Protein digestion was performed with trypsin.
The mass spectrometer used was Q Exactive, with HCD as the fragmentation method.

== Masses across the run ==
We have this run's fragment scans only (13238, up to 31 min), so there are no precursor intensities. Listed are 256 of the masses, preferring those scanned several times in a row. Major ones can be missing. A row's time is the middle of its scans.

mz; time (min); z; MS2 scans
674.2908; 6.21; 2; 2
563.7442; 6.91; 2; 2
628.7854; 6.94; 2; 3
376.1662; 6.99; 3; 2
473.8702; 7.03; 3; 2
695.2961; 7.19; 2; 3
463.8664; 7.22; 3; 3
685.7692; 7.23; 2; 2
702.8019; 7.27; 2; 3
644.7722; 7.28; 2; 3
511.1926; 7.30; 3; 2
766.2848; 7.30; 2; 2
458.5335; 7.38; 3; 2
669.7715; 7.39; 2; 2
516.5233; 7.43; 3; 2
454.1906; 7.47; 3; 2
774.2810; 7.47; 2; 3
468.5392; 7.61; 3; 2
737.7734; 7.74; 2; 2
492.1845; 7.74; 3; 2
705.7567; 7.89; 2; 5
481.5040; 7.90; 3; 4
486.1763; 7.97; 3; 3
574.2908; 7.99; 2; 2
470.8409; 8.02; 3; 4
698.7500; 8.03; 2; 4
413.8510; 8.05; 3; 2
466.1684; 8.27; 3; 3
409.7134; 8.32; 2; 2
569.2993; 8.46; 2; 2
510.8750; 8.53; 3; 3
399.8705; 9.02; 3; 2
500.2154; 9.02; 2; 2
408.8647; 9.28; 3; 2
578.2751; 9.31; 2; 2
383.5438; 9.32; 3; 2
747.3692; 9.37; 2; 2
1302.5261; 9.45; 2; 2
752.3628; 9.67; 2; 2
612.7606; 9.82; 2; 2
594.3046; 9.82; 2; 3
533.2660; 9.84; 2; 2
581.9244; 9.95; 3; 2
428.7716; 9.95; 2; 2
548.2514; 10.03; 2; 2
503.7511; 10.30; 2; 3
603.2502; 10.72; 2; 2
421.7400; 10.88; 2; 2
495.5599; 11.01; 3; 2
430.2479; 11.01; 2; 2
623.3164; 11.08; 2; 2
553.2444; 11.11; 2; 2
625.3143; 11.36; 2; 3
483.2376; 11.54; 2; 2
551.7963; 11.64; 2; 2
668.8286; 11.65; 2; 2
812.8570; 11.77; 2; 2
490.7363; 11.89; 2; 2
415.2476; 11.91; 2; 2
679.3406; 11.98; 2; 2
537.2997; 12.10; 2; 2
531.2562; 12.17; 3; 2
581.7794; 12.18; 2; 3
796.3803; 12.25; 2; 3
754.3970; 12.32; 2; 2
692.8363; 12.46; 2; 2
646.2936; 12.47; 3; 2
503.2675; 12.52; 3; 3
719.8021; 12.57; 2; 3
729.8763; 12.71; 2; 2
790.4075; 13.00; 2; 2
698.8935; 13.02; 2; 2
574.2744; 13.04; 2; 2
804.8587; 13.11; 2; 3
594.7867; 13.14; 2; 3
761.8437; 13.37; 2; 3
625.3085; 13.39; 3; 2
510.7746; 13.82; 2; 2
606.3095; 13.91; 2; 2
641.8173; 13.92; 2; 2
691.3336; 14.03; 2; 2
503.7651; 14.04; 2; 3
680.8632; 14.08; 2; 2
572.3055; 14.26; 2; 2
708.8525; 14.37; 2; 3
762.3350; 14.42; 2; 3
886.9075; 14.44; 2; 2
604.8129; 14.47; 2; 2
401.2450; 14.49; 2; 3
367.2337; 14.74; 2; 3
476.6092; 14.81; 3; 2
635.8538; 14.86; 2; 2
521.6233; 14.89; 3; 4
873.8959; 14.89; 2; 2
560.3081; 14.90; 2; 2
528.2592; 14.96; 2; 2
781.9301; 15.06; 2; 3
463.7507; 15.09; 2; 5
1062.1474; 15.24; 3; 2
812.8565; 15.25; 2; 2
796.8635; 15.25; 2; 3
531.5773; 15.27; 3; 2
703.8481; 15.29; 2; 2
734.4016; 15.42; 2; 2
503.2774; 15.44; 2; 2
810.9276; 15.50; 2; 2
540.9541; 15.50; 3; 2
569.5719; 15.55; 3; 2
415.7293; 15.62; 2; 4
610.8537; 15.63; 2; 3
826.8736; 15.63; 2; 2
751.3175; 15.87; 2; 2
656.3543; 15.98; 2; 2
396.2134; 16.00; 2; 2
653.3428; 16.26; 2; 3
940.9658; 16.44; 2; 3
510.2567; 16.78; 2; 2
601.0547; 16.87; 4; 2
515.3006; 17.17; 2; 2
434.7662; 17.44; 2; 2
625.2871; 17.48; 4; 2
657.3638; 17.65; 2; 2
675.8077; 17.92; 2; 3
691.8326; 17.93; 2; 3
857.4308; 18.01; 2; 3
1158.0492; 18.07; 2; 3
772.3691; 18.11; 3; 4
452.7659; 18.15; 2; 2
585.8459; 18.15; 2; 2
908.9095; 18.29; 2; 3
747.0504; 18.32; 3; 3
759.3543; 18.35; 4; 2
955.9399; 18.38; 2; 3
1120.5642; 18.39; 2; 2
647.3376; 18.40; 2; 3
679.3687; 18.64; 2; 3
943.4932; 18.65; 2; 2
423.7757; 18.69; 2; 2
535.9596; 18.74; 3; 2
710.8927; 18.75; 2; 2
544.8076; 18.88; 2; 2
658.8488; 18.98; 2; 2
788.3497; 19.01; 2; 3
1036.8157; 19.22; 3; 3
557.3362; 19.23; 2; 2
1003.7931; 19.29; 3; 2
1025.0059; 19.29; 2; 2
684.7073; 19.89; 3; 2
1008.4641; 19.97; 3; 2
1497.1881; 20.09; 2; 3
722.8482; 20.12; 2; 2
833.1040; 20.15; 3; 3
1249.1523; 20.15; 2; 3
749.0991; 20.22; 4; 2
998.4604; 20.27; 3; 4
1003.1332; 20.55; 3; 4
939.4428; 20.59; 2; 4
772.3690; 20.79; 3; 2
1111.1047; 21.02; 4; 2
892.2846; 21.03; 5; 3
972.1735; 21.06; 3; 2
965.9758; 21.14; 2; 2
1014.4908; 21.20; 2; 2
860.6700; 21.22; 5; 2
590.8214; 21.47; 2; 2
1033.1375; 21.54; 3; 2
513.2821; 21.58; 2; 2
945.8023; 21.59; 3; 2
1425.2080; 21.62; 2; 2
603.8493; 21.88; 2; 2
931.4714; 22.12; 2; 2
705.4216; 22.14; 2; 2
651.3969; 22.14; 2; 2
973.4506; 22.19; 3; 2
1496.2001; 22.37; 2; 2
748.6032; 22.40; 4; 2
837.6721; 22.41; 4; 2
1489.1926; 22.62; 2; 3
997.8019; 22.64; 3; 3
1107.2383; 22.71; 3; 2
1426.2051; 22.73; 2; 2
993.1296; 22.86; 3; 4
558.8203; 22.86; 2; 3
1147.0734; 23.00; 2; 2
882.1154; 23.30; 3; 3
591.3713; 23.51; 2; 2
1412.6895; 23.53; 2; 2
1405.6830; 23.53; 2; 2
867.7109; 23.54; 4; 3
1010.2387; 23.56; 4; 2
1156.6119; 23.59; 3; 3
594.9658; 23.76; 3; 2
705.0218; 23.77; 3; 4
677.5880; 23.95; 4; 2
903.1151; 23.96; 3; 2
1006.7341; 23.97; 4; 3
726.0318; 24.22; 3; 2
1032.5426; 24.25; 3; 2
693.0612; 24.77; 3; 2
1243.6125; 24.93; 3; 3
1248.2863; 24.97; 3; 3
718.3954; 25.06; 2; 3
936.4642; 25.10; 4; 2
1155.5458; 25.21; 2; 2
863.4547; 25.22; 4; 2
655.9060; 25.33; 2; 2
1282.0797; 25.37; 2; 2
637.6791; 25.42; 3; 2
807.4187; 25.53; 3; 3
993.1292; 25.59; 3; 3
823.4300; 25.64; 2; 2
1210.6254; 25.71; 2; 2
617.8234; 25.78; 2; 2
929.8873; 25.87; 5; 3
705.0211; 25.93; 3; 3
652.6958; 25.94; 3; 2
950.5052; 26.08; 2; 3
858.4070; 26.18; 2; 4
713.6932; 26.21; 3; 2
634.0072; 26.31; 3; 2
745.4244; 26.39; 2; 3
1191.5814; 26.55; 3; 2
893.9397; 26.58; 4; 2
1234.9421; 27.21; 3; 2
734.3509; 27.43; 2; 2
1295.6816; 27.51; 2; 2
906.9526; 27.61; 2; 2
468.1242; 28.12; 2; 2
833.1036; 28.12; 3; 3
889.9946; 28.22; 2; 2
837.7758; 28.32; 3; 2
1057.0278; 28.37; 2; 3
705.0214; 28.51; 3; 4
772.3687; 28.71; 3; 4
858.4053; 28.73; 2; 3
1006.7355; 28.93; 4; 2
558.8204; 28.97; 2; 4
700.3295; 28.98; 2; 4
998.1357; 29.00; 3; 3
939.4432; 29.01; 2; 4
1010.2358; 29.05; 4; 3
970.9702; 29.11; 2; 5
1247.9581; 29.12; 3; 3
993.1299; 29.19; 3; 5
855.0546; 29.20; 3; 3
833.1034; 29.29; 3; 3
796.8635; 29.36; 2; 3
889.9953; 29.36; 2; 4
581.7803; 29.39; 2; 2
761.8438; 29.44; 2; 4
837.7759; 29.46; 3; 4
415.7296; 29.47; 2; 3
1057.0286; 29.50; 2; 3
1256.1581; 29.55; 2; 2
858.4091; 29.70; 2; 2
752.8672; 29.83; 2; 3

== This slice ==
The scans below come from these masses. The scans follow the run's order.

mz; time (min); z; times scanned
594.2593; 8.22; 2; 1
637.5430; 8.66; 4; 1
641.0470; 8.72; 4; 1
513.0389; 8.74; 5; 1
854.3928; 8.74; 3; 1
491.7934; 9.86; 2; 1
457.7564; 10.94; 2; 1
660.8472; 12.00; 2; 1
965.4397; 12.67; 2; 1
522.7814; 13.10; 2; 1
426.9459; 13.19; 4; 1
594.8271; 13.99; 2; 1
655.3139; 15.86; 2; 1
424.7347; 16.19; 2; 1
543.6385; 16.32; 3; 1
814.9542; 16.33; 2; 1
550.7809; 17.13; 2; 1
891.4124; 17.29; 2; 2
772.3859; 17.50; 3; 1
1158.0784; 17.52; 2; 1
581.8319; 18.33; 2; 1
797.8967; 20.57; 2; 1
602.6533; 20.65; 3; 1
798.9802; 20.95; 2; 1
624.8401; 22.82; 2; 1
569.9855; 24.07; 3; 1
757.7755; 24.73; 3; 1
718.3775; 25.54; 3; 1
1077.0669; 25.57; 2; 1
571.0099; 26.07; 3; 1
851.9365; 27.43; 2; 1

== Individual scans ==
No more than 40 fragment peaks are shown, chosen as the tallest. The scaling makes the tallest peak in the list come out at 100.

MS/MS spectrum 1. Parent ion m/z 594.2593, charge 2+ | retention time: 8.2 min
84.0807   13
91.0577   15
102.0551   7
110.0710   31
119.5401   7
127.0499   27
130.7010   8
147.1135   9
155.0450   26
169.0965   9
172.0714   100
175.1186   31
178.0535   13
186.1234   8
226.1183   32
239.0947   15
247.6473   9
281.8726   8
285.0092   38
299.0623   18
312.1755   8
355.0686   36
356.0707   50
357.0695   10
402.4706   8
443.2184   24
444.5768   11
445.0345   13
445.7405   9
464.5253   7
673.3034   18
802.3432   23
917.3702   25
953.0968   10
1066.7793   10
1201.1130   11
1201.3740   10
Ranked matches:
* GNVDETEMHR: 99%
Peak labels: 172.07 -> b2, 110.07 -> imm H, 175.12 -> y1, 155.05 -> b2-NH3, 917.37 -> y7, 443.22 -> y3, 802.34 -> y6, 673.30 -> y5, 312.18 -> y2, 102.06 -> imm E

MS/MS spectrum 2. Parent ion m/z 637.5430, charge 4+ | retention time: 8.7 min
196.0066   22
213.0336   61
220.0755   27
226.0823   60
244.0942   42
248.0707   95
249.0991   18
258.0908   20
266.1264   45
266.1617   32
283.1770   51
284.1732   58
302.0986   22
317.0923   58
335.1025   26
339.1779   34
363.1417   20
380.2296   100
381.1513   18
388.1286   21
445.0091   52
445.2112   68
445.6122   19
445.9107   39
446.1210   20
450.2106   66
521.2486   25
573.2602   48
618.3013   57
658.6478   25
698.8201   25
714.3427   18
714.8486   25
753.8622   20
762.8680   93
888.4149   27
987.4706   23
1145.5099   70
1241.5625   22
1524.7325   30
Ranked matches:
* SC[Carbamidomethyl]SAPAPSHQPPGKPC[Carbamidomethyl]SGPAYEHK: 90%
Peak labels: 380.23 -> PPGK internal, 248.07 -> b2, 762.87 -> y14^2, 1145.51 -> y10, 450.21 -> PSHQ internal, 284.17 -> y2, 317.09 -> b3-H2O, 618.30 -> PAPSHQ internal, 283.18 -> PGK internal, 573.26 -> y10^2, 266.16 -> y2-H2O, 1524.73 -> y14, 220.08 -> a2, 888.41 -> y8, 335.10 -> b3, 714.85 -> y13^2 13C, 658.65 -> y18^3, 987.47 -> y18^2, 388.13 -> b4-H2O, 753.86 -> y14-H2O^2, 714.34 -> y13^2

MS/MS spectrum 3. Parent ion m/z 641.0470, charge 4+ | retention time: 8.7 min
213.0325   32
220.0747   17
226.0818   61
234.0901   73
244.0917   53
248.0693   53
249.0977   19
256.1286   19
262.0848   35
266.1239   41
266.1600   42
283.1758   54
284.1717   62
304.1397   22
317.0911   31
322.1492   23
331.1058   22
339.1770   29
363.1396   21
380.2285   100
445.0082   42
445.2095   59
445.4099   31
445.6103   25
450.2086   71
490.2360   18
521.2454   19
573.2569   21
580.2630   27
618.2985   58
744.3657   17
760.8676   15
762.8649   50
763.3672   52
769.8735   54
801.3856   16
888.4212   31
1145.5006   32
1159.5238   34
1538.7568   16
Ranked matches:
* SC[Propionamide]SAPAPSHQPPGKPC[Carbamidomethyl]SGPAYEHK: 40%
Peak labels: 380.23 -> PPGK internal, 234.09 -> a2, 450.21 -> PSHQ internal, 284.17 -> y2, 618.30 -> PAPSHQ internal, 283.18 -> PGK internal, 763.37 -> y14^2 13C, 762.86 -> y14^2, 266.16 -> y2-H2O, 262.08 -> b2, 1145.50 -> y10, 888.42 -> y8, 322.15 -> PSH internal, 331.11 -> b3-H2O, 304.14 -> PSH-H2O internal, 573.26 -> y10^2, 256.13 -> SAP internal, 490.24 -> PAPSH internal, 744.37 -> y6, 801.39 -> y7

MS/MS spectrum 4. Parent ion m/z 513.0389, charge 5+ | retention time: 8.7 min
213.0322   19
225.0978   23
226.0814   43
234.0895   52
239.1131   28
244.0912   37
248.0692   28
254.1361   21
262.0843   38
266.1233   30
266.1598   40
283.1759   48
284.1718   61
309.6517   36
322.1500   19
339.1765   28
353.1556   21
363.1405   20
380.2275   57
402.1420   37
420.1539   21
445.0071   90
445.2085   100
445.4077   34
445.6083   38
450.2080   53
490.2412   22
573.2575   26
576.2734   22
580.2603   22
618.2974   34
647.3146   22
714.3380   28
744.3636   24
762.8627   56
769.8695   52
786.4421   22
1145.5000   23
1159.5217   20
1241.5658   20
Ranked matches:
* SC[Propionamide]SAPAPSHQPPGKPC[Carbamidomethyl]SGPAYEHK: 40%
Peak labels: 284.17 -> y2, 380.23 -> PPGK internal, 762.86 -> y14^2, 450.21 -> PSHQ internal, 234.09 -> a2, 283.18 -> PGK internal, 266.16 -> y2-H2O, 262.08 -> b2, 402.14 -> b4-H2O, 618.30 -> PAPSHQ internal, 714.34 -> y13^2, 573.26 -> y10^2, 744.36 -> y6, 1145.50 -> y10, 490.24 -> PAPSH internal, 647.31 -> y5, 576.27 -> y4, 420.15 -> b4, 353.16 -> SHQ internal, 322.15 -> PSH internal

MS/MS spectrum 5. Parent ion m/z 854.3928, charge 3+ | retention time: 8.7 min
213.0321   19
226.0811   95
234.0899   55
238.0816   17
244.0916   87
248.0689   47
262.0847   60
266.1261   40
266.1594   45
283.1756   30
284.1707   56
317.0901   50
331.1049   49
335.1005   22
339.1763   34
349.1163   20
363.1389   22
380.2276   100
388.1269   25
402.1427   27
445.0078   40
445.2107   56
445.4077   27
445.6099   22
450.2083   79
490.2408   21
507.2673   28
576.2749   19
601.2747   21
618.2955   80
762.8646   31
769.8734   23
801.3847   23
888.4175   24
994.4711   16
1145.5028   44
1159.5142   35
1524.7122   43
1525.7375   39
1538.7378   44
Ranked matches:
* SC[Propionamide]SAPAPSHQPPGKPC[Carbamidomethyl]SGPAYEHK: 40%
Peak labels: 380.23 -> PPGK internal, 618.30 -> PAPSHQ internal, 450.21 -> PSHQ internal, 262.08 -> b2, 284.17 -> y2, 234.09 -> a2, 331.10 -> b3-H2O, 266.16 -> y2-H2O, 1145.50 -> y10, 1524.71 -> y14, 762.86 -> y14^2, 283.18 -> PGK internal, 402.14 -> b4-H2O, 888.42 -> y8, 801.38 -> y7, 490.24 -> PAPSH internal, 349.12 -> b3, 576.27 -> y4

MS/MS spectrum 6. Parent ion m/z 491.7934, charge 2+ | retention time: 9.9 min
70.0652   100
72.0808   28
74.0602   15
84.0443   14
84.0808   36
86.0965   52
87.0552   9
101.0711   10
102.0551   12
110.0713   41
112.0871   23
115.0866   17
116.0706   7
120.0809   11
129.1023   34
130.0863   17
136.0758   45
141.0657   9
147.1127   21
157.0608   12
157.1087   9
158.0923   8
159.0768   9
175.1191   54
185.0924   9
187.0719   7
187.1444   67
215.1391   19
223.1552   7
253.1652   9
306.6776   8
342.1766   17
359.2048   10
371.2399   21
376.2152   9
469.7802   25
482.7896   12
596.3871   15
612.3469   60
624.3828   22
Ranked matches:
* RTLPKPDR: 80%
Peak labels: 70.07 -> imm P, 612.35 -> y5, 175.12 -> y1, 86.10 -> imm L/I, 84.08 -> imm K-NH3, 112.09 -> imm R-NH3, 371.24 -> b3, 74.06 -> imm T, 596.39 -> b5, 482.79 -> prec-H2O^2, 157.11 -> y1-H2O, 158.09 -> y1-NH3, 306.68 -> y5^2

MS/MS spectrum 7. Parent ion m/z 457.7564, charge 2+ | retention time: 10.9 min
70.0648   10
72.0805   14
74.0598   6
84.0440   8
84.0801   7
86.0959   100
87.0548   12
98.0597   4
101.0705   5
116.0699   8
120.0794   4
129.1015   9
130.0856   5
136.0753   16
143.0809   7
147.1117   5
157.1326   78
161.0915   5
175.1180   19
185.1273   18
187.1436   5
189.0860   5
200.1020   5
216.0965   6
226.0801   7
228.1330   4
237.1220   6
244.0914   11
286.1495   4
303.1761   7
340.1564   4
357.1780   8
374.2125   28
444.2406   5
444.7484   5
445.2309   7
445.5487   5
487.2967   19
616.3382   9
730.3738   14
Ranked matches:
* ALNEIAQR: 99%
Peak labels: 86.10 -> imm L/I, 157.13 -> a2, 374.21 -> y3, 175.12 -> y1, 487.30 -> y4, 185.13 -> b2, 730.37 -> y6, 87.05 -> imm N, 244.09 -> NE internal, 616.34 -> y5, 357.18 -> y6-NH3^2, 84.04 -> imm E-H2O, 303.18 -> y2, 226.08 -> NE-H2O internal, 216.10 -> NE-CO internal, 200.10 -> AQ internal, 101.07 -> imm Q, 228.13 -> LN internal, 286.15 -> y2-NH3

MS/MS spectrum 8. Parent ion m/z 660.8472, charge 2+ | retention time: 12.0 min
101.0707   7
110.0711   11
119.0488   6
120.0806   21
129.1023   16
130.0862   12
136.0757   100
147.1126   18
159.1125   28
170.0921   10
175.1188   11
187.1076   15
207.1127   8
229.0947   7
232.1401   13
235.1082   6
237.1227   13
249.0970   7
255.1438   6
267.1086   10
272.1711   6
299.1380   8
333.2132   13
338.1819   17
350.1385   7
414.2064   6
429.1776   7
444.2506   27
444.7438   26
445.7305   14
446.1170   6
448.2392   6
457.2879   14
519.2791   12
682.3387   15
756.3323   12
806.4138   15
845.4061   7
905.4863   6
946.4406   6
Ranked matches:
* SVAGTVFSDGKPR: 99%
Peak labels: 159.11 -> a2, 120.08 -> imm F, 806.41 -> y7, 187.11 -> b2, 457.29 -> y4, 175.12 -> y1, 905.49 -> y8, 255.14 -> y2-NH3, 272.17 -> y2

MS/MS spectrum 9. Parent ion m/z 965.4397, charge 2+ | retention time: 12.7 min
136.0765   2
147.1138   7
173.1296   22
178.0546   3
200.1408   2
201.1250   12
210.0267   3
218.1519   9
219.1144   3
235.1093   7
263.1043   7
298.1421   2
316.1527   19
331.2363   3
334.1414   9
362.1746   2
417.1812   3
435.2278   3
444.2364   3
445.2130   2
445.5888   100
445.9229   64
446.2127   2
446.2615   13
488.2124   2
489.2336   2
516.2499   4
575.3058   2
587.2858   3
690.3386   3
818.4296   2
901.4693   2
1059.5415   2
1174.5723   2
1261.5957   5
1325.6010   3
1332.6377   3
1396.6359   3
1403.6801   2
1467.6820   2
Ranked matches:
* TVDFAASDSAM[Oxidation]KDEDIAK: 99%
Peak labels: 173.13 -> a2, 316.15 -> b3, 446.26 -> y4, 201.13 -> b2, 218.15 -> y2, 334.14 -> DFA internal, 147.11 -> y1, 1261.60 -> y12-CH4SO, 516.25 -> b5-H2O, 1332.64 -> y13-CH4SO, 331.24 -> y3, 690.34 -> y6, 1325.60 -> y12, 1396.64 -> y13, 587.29 -> b6-H2O, 1403.68 -> y14-CH4SO, 575.31 -> y5, 818.43 -> y7, 901.47 -> y8-CH4SO, 1059.54 -> y10-CH4SO, 200.14 -> y2-H2O, 1174.57 -> y11-CH4SO, 445.21 -> b4-H2O, 298.14 -> b3-H2O, 362.17 -> VDF internal, 1467.68 -> y14

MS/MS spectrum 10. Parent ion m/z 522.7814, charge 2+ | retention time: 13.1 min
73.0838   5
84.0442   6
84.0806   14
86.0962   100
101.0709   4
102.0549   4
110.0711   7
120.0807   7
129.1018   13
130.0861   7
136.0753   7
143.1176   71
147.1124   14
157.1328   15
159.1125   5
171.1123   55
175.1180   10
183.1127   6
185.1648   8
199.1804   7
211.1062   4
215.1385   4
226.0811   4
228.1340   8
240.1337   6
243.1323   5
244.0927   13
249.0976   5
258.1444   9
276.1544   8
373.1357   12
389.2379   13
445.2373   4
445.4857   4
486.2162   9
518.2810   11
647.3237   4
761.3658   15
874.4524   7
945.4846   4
Ranked matches:
* VALNEELEK: 99%
Peak labels: 86.10 -> imm L/I, 143.12 -> a2, 171.11 -> b2, 761.37 -> y6, 147.11 -> y1, 84.08 -> imm K-NH3, 129.10 -> y1-H2O, 244.09 -> NE internal, 389.24 -> y3, 373.14 -> NEE internal, 518.28 -> y4, 258.14 -> y2-H2O, 486.22 -> LNEE internal, 228.13 -> LN internal, 276.15 -> y2, 874.45 -> y7, 130.09 -> y1-NH3, 84.04 -> imm E-H2O, 243.13 -> EL internal, 102.05 -> imm E, 945.48 -> y8, 647.32 -> y5, 215.14 -> EL-CO internal, 226.08 -> NE-H2O internal

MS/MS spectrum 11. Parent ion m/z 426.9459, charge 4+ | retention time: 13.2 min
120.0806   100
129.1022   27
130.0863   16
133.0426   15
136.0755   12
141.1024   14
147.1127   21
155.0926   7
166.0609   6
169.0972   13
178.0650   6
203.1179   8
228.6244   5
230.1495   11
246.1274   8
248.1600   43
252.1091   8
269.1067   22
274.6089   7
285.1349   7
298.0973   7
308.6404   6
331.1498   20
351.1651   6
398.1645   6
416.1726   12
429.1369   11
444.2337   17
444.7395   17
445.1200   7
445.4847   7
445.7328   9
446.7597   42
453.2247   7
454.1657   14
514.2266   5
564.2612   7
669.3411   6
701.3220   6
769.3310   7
Ranked matches:
* FMHC[Carbamidomethyl]LPAFHNSDTK: 90%
Peak labels: 120.08 -> imm F, 248.16 -> y2, 129.10 -> y1-H2O, 147.11 -> y1, 130.09 -> y1-NH3, 133.04 -> imm C(cam), 454.17 -> HNSD internal, 416.17 -> b3, 230.15 -> y2-H2O, 429.14 -> MHC[Carbamidomethyl] internal, 564.26 -> y5, 453.22 -> PAFH internal, 351.17 -> y6^2, 398.16 -> b3-H2O, 701.32 -> y6

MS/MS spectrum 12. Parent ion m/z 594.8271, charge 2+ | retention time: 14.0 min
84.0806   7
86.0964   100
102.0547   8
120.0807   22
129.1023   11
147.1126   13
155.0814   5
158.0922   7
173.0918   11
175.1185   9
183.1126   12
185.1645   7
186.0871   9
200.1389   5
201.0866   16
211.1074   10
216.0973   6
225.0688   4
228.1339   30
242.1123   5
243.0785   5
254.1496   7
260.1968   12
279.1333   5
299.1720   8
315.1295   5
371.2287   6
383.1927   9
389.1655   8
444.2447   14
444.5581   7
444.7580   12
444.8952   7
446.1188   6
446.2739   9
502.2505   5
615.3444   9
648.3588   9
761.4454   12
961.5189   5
Ranked matches:
* INAELSTAEIK: 99%
Peak labels: 86.10 -> imm L/I, 228.13 -> b2, 201.09 -> AE internal, 147.11 -> y1, 761.45 -> y7, 260.20 -> y2, 129.10 -> y1-H2O, 173.09 -> TA internal, 211.11 -> b2-NH3, 648.36 -> y6, 186.09 -> NA internal, 102.05 -> imm E, 299.17 -> b3, 389.17 -> STAE internal, 158.09 -> NA-CO internal, 84.08 -> imm K-NH3, 371.23 -> y3-H2O, 315.13 -> NAE internal, 200.14 -> a2, 961.52 -> y9, 155.08 -> TA-H2O internal

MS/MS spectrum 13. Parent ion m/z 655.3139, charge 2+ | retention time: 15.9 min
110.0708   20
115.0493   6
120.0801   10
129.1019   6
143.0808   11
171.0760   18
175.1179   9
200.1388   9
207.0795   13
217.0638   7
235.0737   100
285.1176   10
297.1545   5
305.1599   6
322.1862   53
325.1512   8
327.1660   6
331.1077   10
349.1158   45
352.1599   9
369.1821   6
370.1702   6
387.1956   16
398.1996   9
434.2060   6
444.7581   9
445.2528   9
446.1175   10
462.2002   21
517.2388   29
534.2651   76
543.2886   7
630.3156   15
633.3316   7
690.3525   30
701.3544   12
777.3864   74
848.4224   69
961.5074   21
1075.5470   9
Ranked matches:
* M[Oxidation]SNLASGVPDRF: 99%
Peak labels: 235.07 -> b2, 534.27 -> y4, 777.39 -> y7, 848.42 -> y8, 322.19 -> y2, 349.12 -> b3, 690.35 -> y6, 517.24 -> y4-NH3, 462.20 -> b4, 961.51 -> y9, 171.08 -> b2-CH4SO, 207.08 -> a2, 331.11 -> b3-H2O, 120.08 -> imm F, 285.12 -> b3-CH4SO, 1075.55 -> y10, 398.20 -> b4-CH4SO, 217.06 -> b2-H2O, 633.33 -> y5, 305.16 -> y2-NH3, 434.21 -> a4

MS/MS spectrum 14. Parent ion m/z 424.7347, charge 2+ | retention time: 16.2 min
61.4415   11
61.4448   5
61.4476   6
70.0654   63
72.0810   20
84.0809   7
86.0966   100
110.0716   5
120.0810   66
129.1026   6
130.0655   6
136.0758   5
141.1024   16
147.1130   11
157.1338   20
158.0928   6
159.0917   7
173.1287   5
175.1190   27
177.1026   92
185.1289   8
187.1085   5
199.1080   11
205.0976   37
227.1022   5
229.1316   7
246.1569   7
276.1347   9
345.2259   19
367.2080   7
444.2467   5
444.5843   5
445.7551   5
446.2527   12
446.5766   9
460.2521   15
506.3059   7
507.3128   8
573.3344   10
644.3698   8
Ranked matches:
* GFALDVAR: 99%
Peak labels: 86.10 -> imm L/I, 177.10 -> a2, 120.08 -> imm F, 205.10 -> b2, 175.12 -> y1, 72.08 -> imm V, 157.13 -> AL-CO internal, 345.23 -> y3, 460.25 -> y4, 573.33 -> y5, 276.13 -> b3, 644.37 -> y6, 185.13 -> AL internal, 246.16 -> y2, 229.13 -> y2-NH3, 158.09 -> y1-NH3

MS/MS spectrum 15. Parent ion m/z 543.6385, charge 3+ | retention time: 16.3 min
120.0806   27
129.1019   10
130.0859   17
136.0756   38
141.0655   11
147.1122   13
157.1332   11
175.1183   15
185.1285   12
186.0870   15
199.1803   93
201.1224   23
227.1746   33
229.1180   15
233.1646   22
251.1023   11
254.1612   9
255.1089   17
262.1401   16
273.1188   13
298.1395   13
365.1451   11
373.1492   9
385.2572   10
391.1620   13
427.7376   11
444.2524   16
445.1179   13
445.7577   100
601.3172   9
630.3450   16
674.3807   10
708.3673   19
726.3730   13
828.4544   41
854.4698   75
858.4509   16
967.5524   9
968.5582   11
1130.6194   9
Ranked matches: unidentified

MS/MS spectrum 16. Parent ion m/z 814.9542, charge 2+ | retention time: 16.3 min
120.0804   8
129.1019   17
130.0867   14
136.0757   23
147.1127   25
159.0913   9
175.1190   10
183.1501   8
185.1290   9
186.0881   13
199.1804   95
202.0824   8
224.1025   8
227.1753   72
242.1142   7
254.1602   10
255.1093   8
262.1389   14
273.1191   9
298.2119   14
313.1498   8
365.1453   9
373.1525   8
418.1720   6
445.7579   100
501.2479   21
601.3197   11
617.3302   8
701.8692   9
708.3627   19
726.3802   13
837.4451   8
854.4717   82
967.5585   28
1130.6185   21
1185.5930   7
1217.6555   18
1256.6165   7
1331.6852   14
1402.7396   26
Ranked matches: no peptide assigned

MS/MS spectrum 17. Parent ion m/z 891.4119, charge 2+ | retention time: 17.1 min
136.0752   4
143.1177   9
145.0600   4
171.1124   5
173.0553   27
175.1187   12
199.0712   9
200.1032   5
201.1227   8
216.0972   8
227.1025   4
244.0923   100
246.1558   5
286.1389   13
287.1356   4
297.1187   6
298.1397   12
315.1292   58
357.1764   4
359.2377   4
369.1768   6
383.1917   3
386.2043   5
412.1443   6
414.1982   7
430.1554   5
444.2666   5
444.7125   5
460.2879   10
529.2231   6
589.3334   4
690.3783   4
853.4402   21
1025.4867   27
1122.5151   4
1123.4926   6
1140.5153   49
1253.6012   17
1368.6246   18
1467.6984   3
Ranked matches:
* DGAAVDIDGDYTETLAR: 99%
Peak labels: 244.09 -> b3, 315.13 -> b4, 1140.52 -> y10, 1025.49 -> y9, 173.06 -> b2, 853.44 -> y7, 1368.62 -> y12, 1253.60 -> y11, 286.14 -> AVD internal, 175.12 -> y1, 460.29 -> y4, 143.12 -> AV-CO internal, 216.10 -> a3, 414.20 -> b5, 1123.49 -> y10-NH3, 529.22 -> b6, 297.12 -> b4-H2O, 200.10 -> GAA internal, 171.11 -> AV internal, 246.16 -> y2, 386.20 -> a5, 1122.52 -> y10-H2O, 287.14 -> a4, 145.06 -> a2, 690.38 -> y6, 359.24 -> y3, 357.18 -> AAVD internal, 589.33 -> y5, 136.08 -> imm Y, 1467.70 -> y13

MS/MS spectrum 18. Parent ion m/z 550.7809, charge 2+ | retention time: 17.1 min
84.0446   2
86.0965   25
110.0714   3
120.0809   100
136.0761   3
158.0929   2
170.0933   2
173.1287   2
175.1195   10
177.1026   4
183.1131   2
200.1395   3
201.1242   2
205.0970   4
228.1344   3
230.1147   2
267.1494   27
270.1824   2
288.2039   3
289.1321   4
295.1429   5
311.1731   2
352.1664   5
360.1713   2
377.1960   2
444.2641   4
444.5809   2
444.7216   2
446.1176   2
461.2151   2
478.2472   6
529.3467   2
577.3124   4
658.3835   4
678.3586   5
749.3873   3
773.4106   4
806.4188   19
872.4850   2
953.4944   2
Ranked matches:
* FFGATVTAMR: 99%
Peak labels: 120.08 -> imm F, 267.15 -> a2, 806.42 -> y8, 175.12 -> y1, 478.25 -> y4, 295.14 -> b2, 352.17 -> b3, 678.36 -> y6, 577.31 -> y5, 205.10 -> FG internal, 177.10 -> FG-CO internal, 289.13 -> y2-NH3, 749.39 -> y7, 377.20 -> y3, 158.09 -> y1-NH3, 183.11 -> TV-H2O internal, 230.11 -> GAT internal, 201.12 -> TV internal, 953.49 -> y9, 173.13 -> TV-CO internal, 360.17 -> y3-NH3, 461.22 -> y4-NH3

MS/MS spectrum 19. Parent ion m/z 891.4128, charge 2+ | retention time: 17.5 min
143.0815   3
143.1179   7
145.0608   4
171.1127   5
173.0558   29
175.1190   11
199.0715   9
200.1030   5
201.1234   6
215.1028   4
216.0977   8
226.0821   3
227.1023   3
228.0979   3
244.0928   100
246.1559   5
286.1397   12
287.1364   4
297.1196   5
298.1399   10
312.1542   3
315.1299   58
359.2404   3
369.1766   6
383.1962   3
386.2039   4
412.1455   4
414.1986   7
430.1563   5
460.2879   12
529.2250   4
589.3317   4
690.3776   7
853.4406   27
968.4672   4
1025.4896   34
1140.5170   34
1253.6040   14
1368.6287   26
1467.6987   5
Same precursor as scan 17 and at about the same time. Recurring here: that scan's y5, y6, y7, y9, y10, y11, y12 and y13.
Ranked matches:
* DGAAVDIDGDYTETLAR: 99%
Peak labels: 244.09 -> b3, 315.13 -> b4, 1140.52 -> y10, 1025.49 -> y9, 173.06 -> b2, 853.44 -> y7, 1368.63 -> y12, 1253.60 -> y11, 460.29 -> y4, 286.14 -> AVD internal, 175.12 -> y1, 216.10 -> a3, 690.38 -> y6, 143.12 -> AV-CO internal, 414.20 -> b5, 1467.70 -> y13, 200.10 -> GAA internal, 171.11 -> AV internal, 297.12 -> b4-H2O, 246.16 -> y2, 589.33 -> y5, 386.20 -> a5, 529.23 -> b6, 287.14 -> a4, 145.06 -> a2, 215.10 -> VD internal, 968.47 -> y8, 359.24 -> y3, 226.08 -> b3-H2O, 143.08 -> AA internal

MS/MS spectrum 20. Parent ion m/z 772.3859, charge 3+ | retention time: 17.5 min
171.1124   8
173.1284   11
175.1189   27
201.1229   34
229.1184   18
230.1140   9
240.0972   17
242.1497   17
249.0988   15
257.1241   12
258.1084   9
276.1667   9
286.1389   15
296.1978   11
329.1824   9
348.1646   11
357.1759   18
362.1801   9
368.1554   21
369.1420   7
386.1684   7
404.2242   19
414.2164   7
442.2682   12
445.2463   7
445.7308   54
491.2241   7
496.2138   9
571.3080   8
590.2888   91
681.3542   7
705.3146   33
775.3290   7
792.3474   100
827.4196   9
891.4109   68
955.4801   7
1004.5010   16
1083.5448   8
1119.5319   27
Ranked matches:
* LSLQEQQQAGIDIVSDGEQTR: 99%
Peak labels: 792.35 -> y7, 590.29 -> y5, 891.41 -> y8, 201.12 -> b2, 705.31 -> y6, 175.12 -> y1, 1119.53 -> y10, 368.16 -> QEQ-H2O internal, 404.22 -> y3, 357.18 -> AGID internal, 229.12 -> ID internal, 240.10 -> QE-H2O internal, 242.15 -> LQ internal, 1004.50 -> y9, 286.14 -> GID internal, 442.27 -> b4, 257.12 -> QQ internal, 173.13 -> a2, 296.20 -> b3-H2O, 258.11 -> QE internal, 329.18 -> SLQ internal, 827.42 -> b7, 276.17 -> y2, 230.11 -> QT internal, 1083.54 -> b10, 171.11 -> GI internal, 571.31 -> b5, 775.33 -> y7-NH3, 681.35 -> b6-H2O, 955.48 -> b8, 386.17 -> QEQ internal

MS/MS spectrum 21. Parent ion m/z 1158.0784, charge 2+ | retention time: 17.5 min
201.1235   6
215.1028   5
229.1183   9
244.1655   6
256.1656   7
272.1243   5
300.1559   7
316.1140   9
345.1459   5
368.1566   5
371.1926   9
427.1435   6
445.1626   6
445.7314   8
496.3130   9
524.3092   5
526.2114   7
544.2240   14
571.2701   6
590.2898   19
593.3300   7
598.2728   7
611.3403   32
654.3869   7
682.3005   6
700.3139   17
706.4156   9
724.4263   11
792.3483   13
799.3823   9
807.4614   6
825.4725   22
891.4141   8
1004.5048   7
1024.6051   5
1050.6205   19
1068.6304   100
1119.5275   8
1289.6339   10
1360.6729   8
The same neutral mass as scan 20, in a different charge state and at about the same time. The peaks in common include scan 20's b2, y5, y7, y8, y9 and y10.
Ranked matches:
* LSLQEQQQAGIDIVSDGEQTR: 90%
Peak labels: 590.29 -> y5, 792.35 -> y7, 1289.63 -> y12, 1119.53 -> y10, 1360.67 -> y13, 891.41 -> y8, 1004.50 -> y9, 201.12 -> b2

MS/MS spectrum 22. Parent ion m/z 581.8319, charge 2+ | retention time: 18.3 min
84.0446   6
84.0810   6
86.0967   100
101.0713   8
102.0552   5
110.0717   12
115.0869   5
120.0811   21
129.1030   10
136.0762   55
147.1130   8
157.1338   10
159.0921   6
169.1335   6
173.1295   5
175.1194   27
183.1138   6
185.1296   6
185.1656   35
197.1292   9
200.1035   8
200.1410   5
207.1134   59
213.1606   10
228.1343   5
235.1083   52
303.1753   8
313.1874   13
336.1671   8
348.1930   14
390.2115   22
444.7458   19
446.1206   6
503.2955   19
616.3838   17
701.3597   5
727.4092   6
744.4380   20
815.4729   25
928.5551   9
Ranked matches:
* AYLAQLISQR: 99%
Peak labels: 86.10 -> imm L/I, 207.11 -> a2, 136.08 -> imm Y, 235.11 -> b2, 175.12 -> y1, 815.47 -> y7, 390.21 -> y3, 744.44 -> y6, 503.30 -> y4, 616.38 -> y5, 348.19 -> b3, 313.19 -> LAQ internal, 157.13 -> LA-CO internal, 928.56 -> y8, 200.10 -> AQ internal, 303.18 -> y2, 101.07 -> imm Q, 185.13 -> LA internal, 727.41 -> y6-NH3, 84.04 -> imm Q-NH3

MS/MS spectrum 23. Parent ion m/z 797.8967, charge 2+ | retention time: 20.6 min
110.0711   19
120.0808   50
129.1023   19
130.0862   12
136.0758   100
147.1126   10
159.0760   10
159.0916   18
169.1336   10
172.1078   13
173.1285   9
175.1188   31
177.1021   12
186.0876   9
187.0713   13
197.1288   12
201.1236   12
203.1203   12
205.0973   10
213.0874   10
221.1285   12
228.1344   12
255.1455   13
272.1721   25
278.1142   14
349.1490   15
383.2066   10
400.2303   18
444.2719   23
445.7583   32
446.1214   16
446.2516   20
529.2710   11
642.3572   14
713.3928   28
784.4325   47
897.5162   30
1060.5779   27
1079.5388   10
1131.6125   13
Ranked matches:
* DAYNAYLAALEQPR: 99%
Peak labels: 136.08 -> imm Y, 784.43 -> y7, 175.12 -> y1, 897.52 -> y8, 713.39 -> y6, 1060.58 -> y9, 272.17 -> y2, 400.23 -> y3, 349.15 -> AYN internal, 642.36 -> y5, 278.11 -> YN internal, 187.07 -> b2, 255.15 -> y2-NH3, 1131.61 -> y10, 529.27 -> y4, 159.08 -> a2, 383.21 -> y3-NH3, 186.09 -> NA internal

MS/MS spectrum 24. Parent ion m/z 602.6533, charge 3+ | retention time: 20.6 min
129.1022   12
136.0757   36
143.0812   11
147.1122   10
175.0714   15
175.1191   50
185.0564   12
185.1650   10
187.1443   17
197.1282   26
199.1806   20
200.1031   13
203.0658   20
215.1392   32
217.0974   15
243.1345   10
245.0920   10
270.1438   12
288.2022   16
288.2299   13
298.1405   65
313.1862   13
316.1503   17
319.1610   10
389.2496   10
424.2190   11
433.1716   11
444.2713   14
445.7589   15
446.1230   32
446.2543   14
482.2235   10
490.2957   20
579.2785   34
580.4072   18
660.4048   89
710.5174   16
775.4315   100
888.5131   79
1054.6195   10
Ranked matches: unidentified

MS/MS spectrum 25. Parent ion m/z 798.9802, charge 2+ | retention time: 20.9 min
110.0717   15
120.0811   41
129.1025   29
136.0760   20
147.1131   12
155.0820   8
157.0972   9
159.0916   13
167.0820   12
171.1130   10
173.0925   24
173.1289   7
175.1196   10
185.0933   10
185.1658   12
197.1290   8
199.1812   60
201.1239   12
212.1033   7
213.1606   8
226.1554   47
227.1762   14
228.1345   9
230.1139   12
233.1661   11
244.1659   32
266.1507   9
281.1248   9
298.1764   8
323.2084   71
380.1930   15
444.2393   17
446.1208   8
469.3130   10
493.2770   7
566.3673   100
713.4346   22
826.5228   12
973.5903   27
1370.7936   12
Ranked matches:
* ILGGPSVFIFPPKPK: 90%
* LLGGPSVFLFPPKPK: 5%
* LLGGPSVFIFPPKPK: 5%
The sequence fits with Ile and with Leu.
Peak labels (top candidate): 566.37 -> y5, 323.21 -> b4-H2O, 199.18 -> a2, 226.16 -> y2-H2O, 120.08 -> imm F, 244.17 -> y2, 129.10 -> y1-H2O, 973.59 -> y8, 713.43 -> y6, 227.18 -> b2, 826.52 -> y7, 147.11 -> y1, 1370.79 -> y13, 167.08 -> PS-H2O internal, 469.31 -> y4, 185.09 -> PS internal, 171.11 -> LG internal, 228.13 -> LGG internal, 157.10 -> PS-CO internal, 155.08 -> GP internal, 212.10 -> GGP internal

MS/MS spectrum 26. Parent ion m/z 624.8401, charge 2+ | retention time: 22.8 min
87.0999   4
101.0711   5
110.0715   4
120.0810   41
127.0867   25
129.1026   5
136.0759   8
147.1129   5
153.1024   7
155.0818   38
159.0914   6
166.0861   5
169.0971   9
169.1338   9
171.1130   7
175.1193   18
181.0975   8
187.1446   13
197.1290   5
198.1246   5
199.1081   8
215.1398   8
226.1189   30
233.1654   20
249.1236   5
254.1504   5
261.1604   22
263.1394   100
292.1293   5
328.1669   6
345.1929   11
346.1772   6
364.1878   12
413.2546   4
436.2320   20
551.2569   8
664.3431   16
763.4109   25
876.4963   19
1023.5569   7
Ranked matches:
* GPAFLVLDNFR: 99%
Peak labels: 120.08 -> imm F, 155.08 -> b2, 226.12 -> b3, 763.41 -> y6, 127.09 -> a2, 261.16 -> FL internal, 233.17 -> FL-CO internal, 436.23 -> y3, 876.50 -> y7, 175.12 -> y1, 664.34 -> y5, 169.10 -> PA internal, 551.26 -> y4, 1023.56 -> y8, 198.12 -> a3

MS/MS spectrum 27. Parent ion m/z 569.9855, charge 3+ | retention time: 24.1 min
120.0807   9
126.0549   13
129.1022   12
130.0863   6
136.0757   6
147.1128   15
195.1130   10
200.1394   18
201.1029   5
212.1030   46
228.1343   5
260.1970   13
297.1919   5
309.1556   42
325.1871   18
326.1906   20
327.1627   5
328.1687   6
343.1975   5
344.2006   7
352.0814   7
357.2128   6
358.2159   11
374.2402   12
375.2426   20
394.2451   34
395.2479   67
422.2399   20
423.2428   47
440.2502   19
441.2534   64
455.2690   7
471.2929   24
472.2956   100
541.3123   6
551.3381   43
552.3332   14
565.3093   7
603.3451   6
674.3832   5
Ranked matches:
* YAGIVAAALVVDGGIYR: 55%
Peak labels: 565.31 -> y5, 136.08 -> imm Y

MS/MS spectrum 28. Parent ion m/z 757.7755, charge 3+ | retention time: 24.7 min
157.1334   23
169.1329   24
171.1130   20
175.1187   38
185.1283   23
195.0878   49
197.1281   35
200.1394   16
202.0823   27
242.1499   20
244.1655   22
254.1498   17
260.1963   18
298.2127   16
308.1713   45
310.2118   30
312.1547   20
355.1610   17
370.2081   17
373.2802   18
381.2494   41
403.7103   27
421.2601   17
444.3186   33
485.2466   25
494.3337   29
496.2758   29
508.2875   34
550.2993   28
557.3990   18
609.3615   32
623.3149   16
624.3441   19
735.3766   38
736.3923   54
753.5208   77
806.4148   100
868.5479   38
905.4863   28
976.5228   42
Ranked matches:
* GHILEGQAVALSNIDPVIALIK: 99%
Peak labels: 806.41 -> b8, 753.52 -> y7, 195.09 -> b2, 308.17 -> b3, 976.52 -> b10, 381.25 -> PVIA internal, 735.38 -> b7, 868.55 -> y8, 197.13 -> PV internal, 444.32 -> y4, 310.21 -> PVI internal, 494.33 -> PVIAL internal, 905.49 -> b9, 550.30 -> b5, 403.71 -> b8^2, 202.08 -> SN internal, 169.13 -> PV-CO internal, 185.13 -> AL internal, 157.13 -> AL-CO internal, 242.15 -> AVA internal, 312.15 -> DPV internal, 171.11 -> AV internal, 373.28 -> y3, 260.20 -> y2, 557.40 -> y5, 421.26 -> b4, 370.21 -> QAVA internal, 298.21 -> IAL internal

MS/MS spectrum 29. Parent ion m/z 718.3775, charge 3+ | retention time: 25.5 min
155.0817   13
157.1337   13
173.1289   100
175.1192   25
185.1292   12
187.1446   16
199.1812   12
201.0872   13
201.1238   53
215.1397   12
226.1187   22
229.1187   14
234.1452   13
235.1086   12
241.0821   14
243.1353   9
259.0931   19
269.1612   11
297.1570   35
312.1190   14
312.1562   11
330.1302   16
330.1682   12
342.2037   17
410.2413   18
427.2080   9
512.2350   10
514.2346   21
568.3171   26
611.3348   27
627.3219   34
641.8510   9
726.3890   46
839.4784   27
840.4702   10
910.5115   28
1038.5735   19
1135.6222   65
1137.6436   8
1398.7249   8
Ranked matches:
* SLEEALLDFPGAAIVISHDR: 99%
Peak labels: 173.13 -> a2, 1135.62 -> y11, 201.12 -> b2, 726.39 -> y6, 297.16 -> PGAA internal, 627.32 -> y5, 910.51 -> y8, 839.48 -> y7, 568.32 -> y11^2, 175.12 -> y1, 226.12 -> PGA internal, 514.23 -> y4, 259.09 -> EE internal, 1038.57 -> y10, 410.24 -> PGAAI internal, 342.20 -> LLD internal, 330.13 -> EEA internal, 312.12 -> EEA-H2O internal, 229.12 -> LD internal, 241.08 -> EE-H2O internal, 157.13 -> AL-CO internal, 155.08 -> PG internal, 201.09 -> EA internal, 215.14 -> LE-CO internal, 330.17 -> b3, 185.13 -> AL internal, 312.16 -> b3-H2O, 512.24 -> b5-H2O, 243.14 -> LE internal, 641.85 -> y12^2, 427.21 -> y3

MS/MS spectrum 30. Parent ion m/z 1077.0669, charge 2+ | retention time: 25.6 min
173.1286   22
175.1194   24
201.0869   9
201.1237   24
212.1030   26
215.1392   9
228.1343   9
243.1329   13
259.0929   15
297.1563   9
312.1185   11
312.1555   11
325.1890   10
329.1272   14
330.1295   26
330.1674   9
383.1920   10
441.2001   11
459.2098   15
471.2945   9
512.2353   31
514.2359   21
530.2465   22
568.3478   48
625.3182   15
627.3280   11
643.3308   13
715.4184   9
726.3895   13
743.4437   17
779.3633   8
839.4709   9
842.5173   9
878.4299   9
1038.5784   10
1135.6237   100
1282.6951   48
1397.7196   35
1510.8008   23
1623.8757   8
The same neutral mass as scan 29, in a different charge state and at about the same time. The peaks in common include scan 29's b3, y1, y4, y5, y6, y7, y10 and y11.
Ranked matches:
* SLEEALLDFPGAAIVISHDR: 99%
Peak labels: 1135.62 -> y11, 1282.70 -> y12, 1397.72 -> y13, 512.24 -> b5-H2O, 330.13 -> EEA internal, 201.12 -> b2, 175.12 -> y1, 1510.80 -> y14, 530.25 -> b5, 173.13 -> a2, 514.24 -> y4, 459.21 -> b4, 625.32 -> b6-H2O, 259.09 -> EE internal, 243.13 -> LE internal, 643.33 -> b6, 726.39 -> y6, 441.20 -> b4-H2O, 312.12 -> EEA-H2O internal, 627.33 -> y5, 312.16 -> b3-H2O, 1038.58 -> y10, 839.47 -> y7, 201.09 -> EA internal, 215.14 -> LE-CO internal, 330.17 -> b3, 297.16 -> PGAA internal, 1623.88 -> y15

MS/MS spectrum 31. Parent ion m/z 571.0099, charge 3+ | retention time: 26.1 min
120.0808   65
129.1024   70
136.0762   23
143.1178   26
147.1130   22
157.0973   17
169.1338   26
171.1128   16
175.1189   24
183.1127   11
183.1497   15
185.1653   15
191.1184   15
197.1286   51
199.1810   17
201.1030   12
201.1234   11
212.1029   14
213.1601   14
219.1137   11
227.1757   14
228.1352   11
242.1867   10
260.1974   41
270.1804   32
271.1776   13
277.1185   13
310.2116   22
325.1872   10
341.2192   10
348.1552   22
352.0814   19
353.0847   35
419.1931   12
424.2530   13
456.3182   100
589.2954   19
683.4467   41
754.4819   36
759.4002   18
Ranked matches:
* GVIVAFEAAVAGGIPVIK: 90%
Peak labels: 456.32 -> y4, 129.10 -> a2, 120.08 -> imm F, 197.13 -> PV internal, 683.45 -> y7, 260.20 -> y2, 754.48 -> y8, 270.18 -> b3, 143.12 -> VA-CO internal, 169.13 -> PV-CO internal, 310.21 -> IPV internal, 348.16 -> AFE internal, 147.11 -> y1, 157.10 -> b2, 171.11 -> VA internal, 185.17 -> VI-CO internal, 191.12 -> AF-CO internal, 213.16 -> VI internal, 277.12 -> FE internal, 419.19 -> AFEA internal, 219.11 -> AF internal, 228.14 -> VAG internal, 325.19 -> GGIP internal, 242.19 -> a3

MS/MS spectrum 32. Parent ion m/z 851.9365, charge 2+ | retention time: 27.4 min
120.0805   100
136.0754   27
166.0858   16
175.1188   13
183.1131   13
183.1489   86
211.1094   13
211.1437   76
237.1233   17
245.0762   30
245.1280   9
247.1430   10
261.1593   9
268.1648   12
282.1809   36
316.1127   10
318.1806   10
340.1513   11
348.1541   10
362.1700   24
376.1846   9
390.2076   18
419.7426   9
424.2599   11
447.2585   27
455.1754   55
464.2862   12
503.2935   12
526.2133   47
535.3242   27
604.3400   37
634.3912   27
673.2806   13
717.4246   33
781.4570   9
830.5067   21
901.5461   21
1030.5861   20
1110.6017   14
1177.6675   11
Ranked matches:
* [Gln->pyro-Glu]-QVEDAFEALITLTNR: 99%
Peak labels: 120.08 -> imm F, 455.18 -> b4, 526.21 -> b5, 604.34 -> y5, 717.42 -> y6, 245.08 -> ED internal, 830.51 -> y7, 901.55 -> y8, 1030.59 -> y9, 390.21 -> y3, 673.28 -> b6, 175.12 -> y1, 211.11 -> b2, 183.11 -> a2, 503.29 -> y4, 1177.67 -> y10, 340.15 -> b3, 348.15 -> AFE internal, 316.11 -> EDA internal

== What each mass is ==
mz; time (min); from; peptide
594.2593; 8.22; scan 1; GNVDETEMHR
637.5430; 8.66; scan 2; SC[Carbamidomethyl]SAPAPSHQPPGKPC[Carbamidomethyl]SGPAYEHK
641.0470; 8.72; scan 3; SC[Propionamide]SAPAPSHQPPGKPC[Carbamidomethyl]SGPAYEHK (only a guess)
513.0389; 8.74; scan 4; SC[Propionamide]SAPAPSHQPPGKPC[Carbamidomethyl]SGPAYEHK (only a guess)
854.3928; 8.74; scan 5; SC[Propionamide]SAPAPSHQPPGKPC[Carbamidomethyl]SGPAYEHK (only a guess)
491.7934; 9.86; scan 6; RTLPKPDR (uncertain)
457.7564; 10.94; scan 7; ALNEIAQR
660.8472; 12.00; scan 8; SVAGTVFSDGKPR
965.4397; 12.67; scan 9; TVDFAASDSAM[Oxidation]KDEDIAK
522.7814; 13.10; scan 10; VALNEELEK
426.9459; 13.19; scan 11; FMHC[Carbamidomethyl]LPAFHNSDTK
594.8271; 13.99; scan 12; INAELSTAEIK
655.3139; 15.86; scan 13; M[Oxidation]SNLASGVPDRF
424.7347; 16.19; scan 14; GFALDVAR
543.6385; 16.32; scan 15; unlabelled
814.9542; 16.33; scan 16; unlabelled
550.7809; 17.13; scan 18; FFGATVTAMR
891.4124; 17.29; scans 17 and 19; DGAAVDIDGDYTETLAR
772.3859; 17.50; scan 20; LSLQEQQQAGIDIVSDGEQTR
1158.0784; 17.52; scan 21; LSLQEQQQAGIDIVSDGEQTR
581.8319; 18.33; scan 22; AYLAQLISQR
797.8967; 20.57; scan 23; DAYNAYLAALEQPR
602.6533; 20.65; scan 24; unlabelled
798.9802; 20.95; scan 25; ILGGPSVFIFPPKPK
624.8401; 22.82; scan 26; GPAFLVLDNFR
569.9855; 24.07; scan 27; YAGIVAAALVVDGGIYR (uncertain)
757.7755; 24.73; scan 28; GHILEGQAVALSNIDPVIALIK
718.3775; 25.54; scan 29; SLEEALLDFPGAAIVISHDR
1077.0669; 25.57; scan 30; SLEEALLDFPGAAIVISHDR
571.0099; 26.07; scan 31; GVIVAFEAAVAGGIPVIK
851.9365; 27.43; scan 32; [Gln->pyro-Glu]-QVEDAFEALITLTNR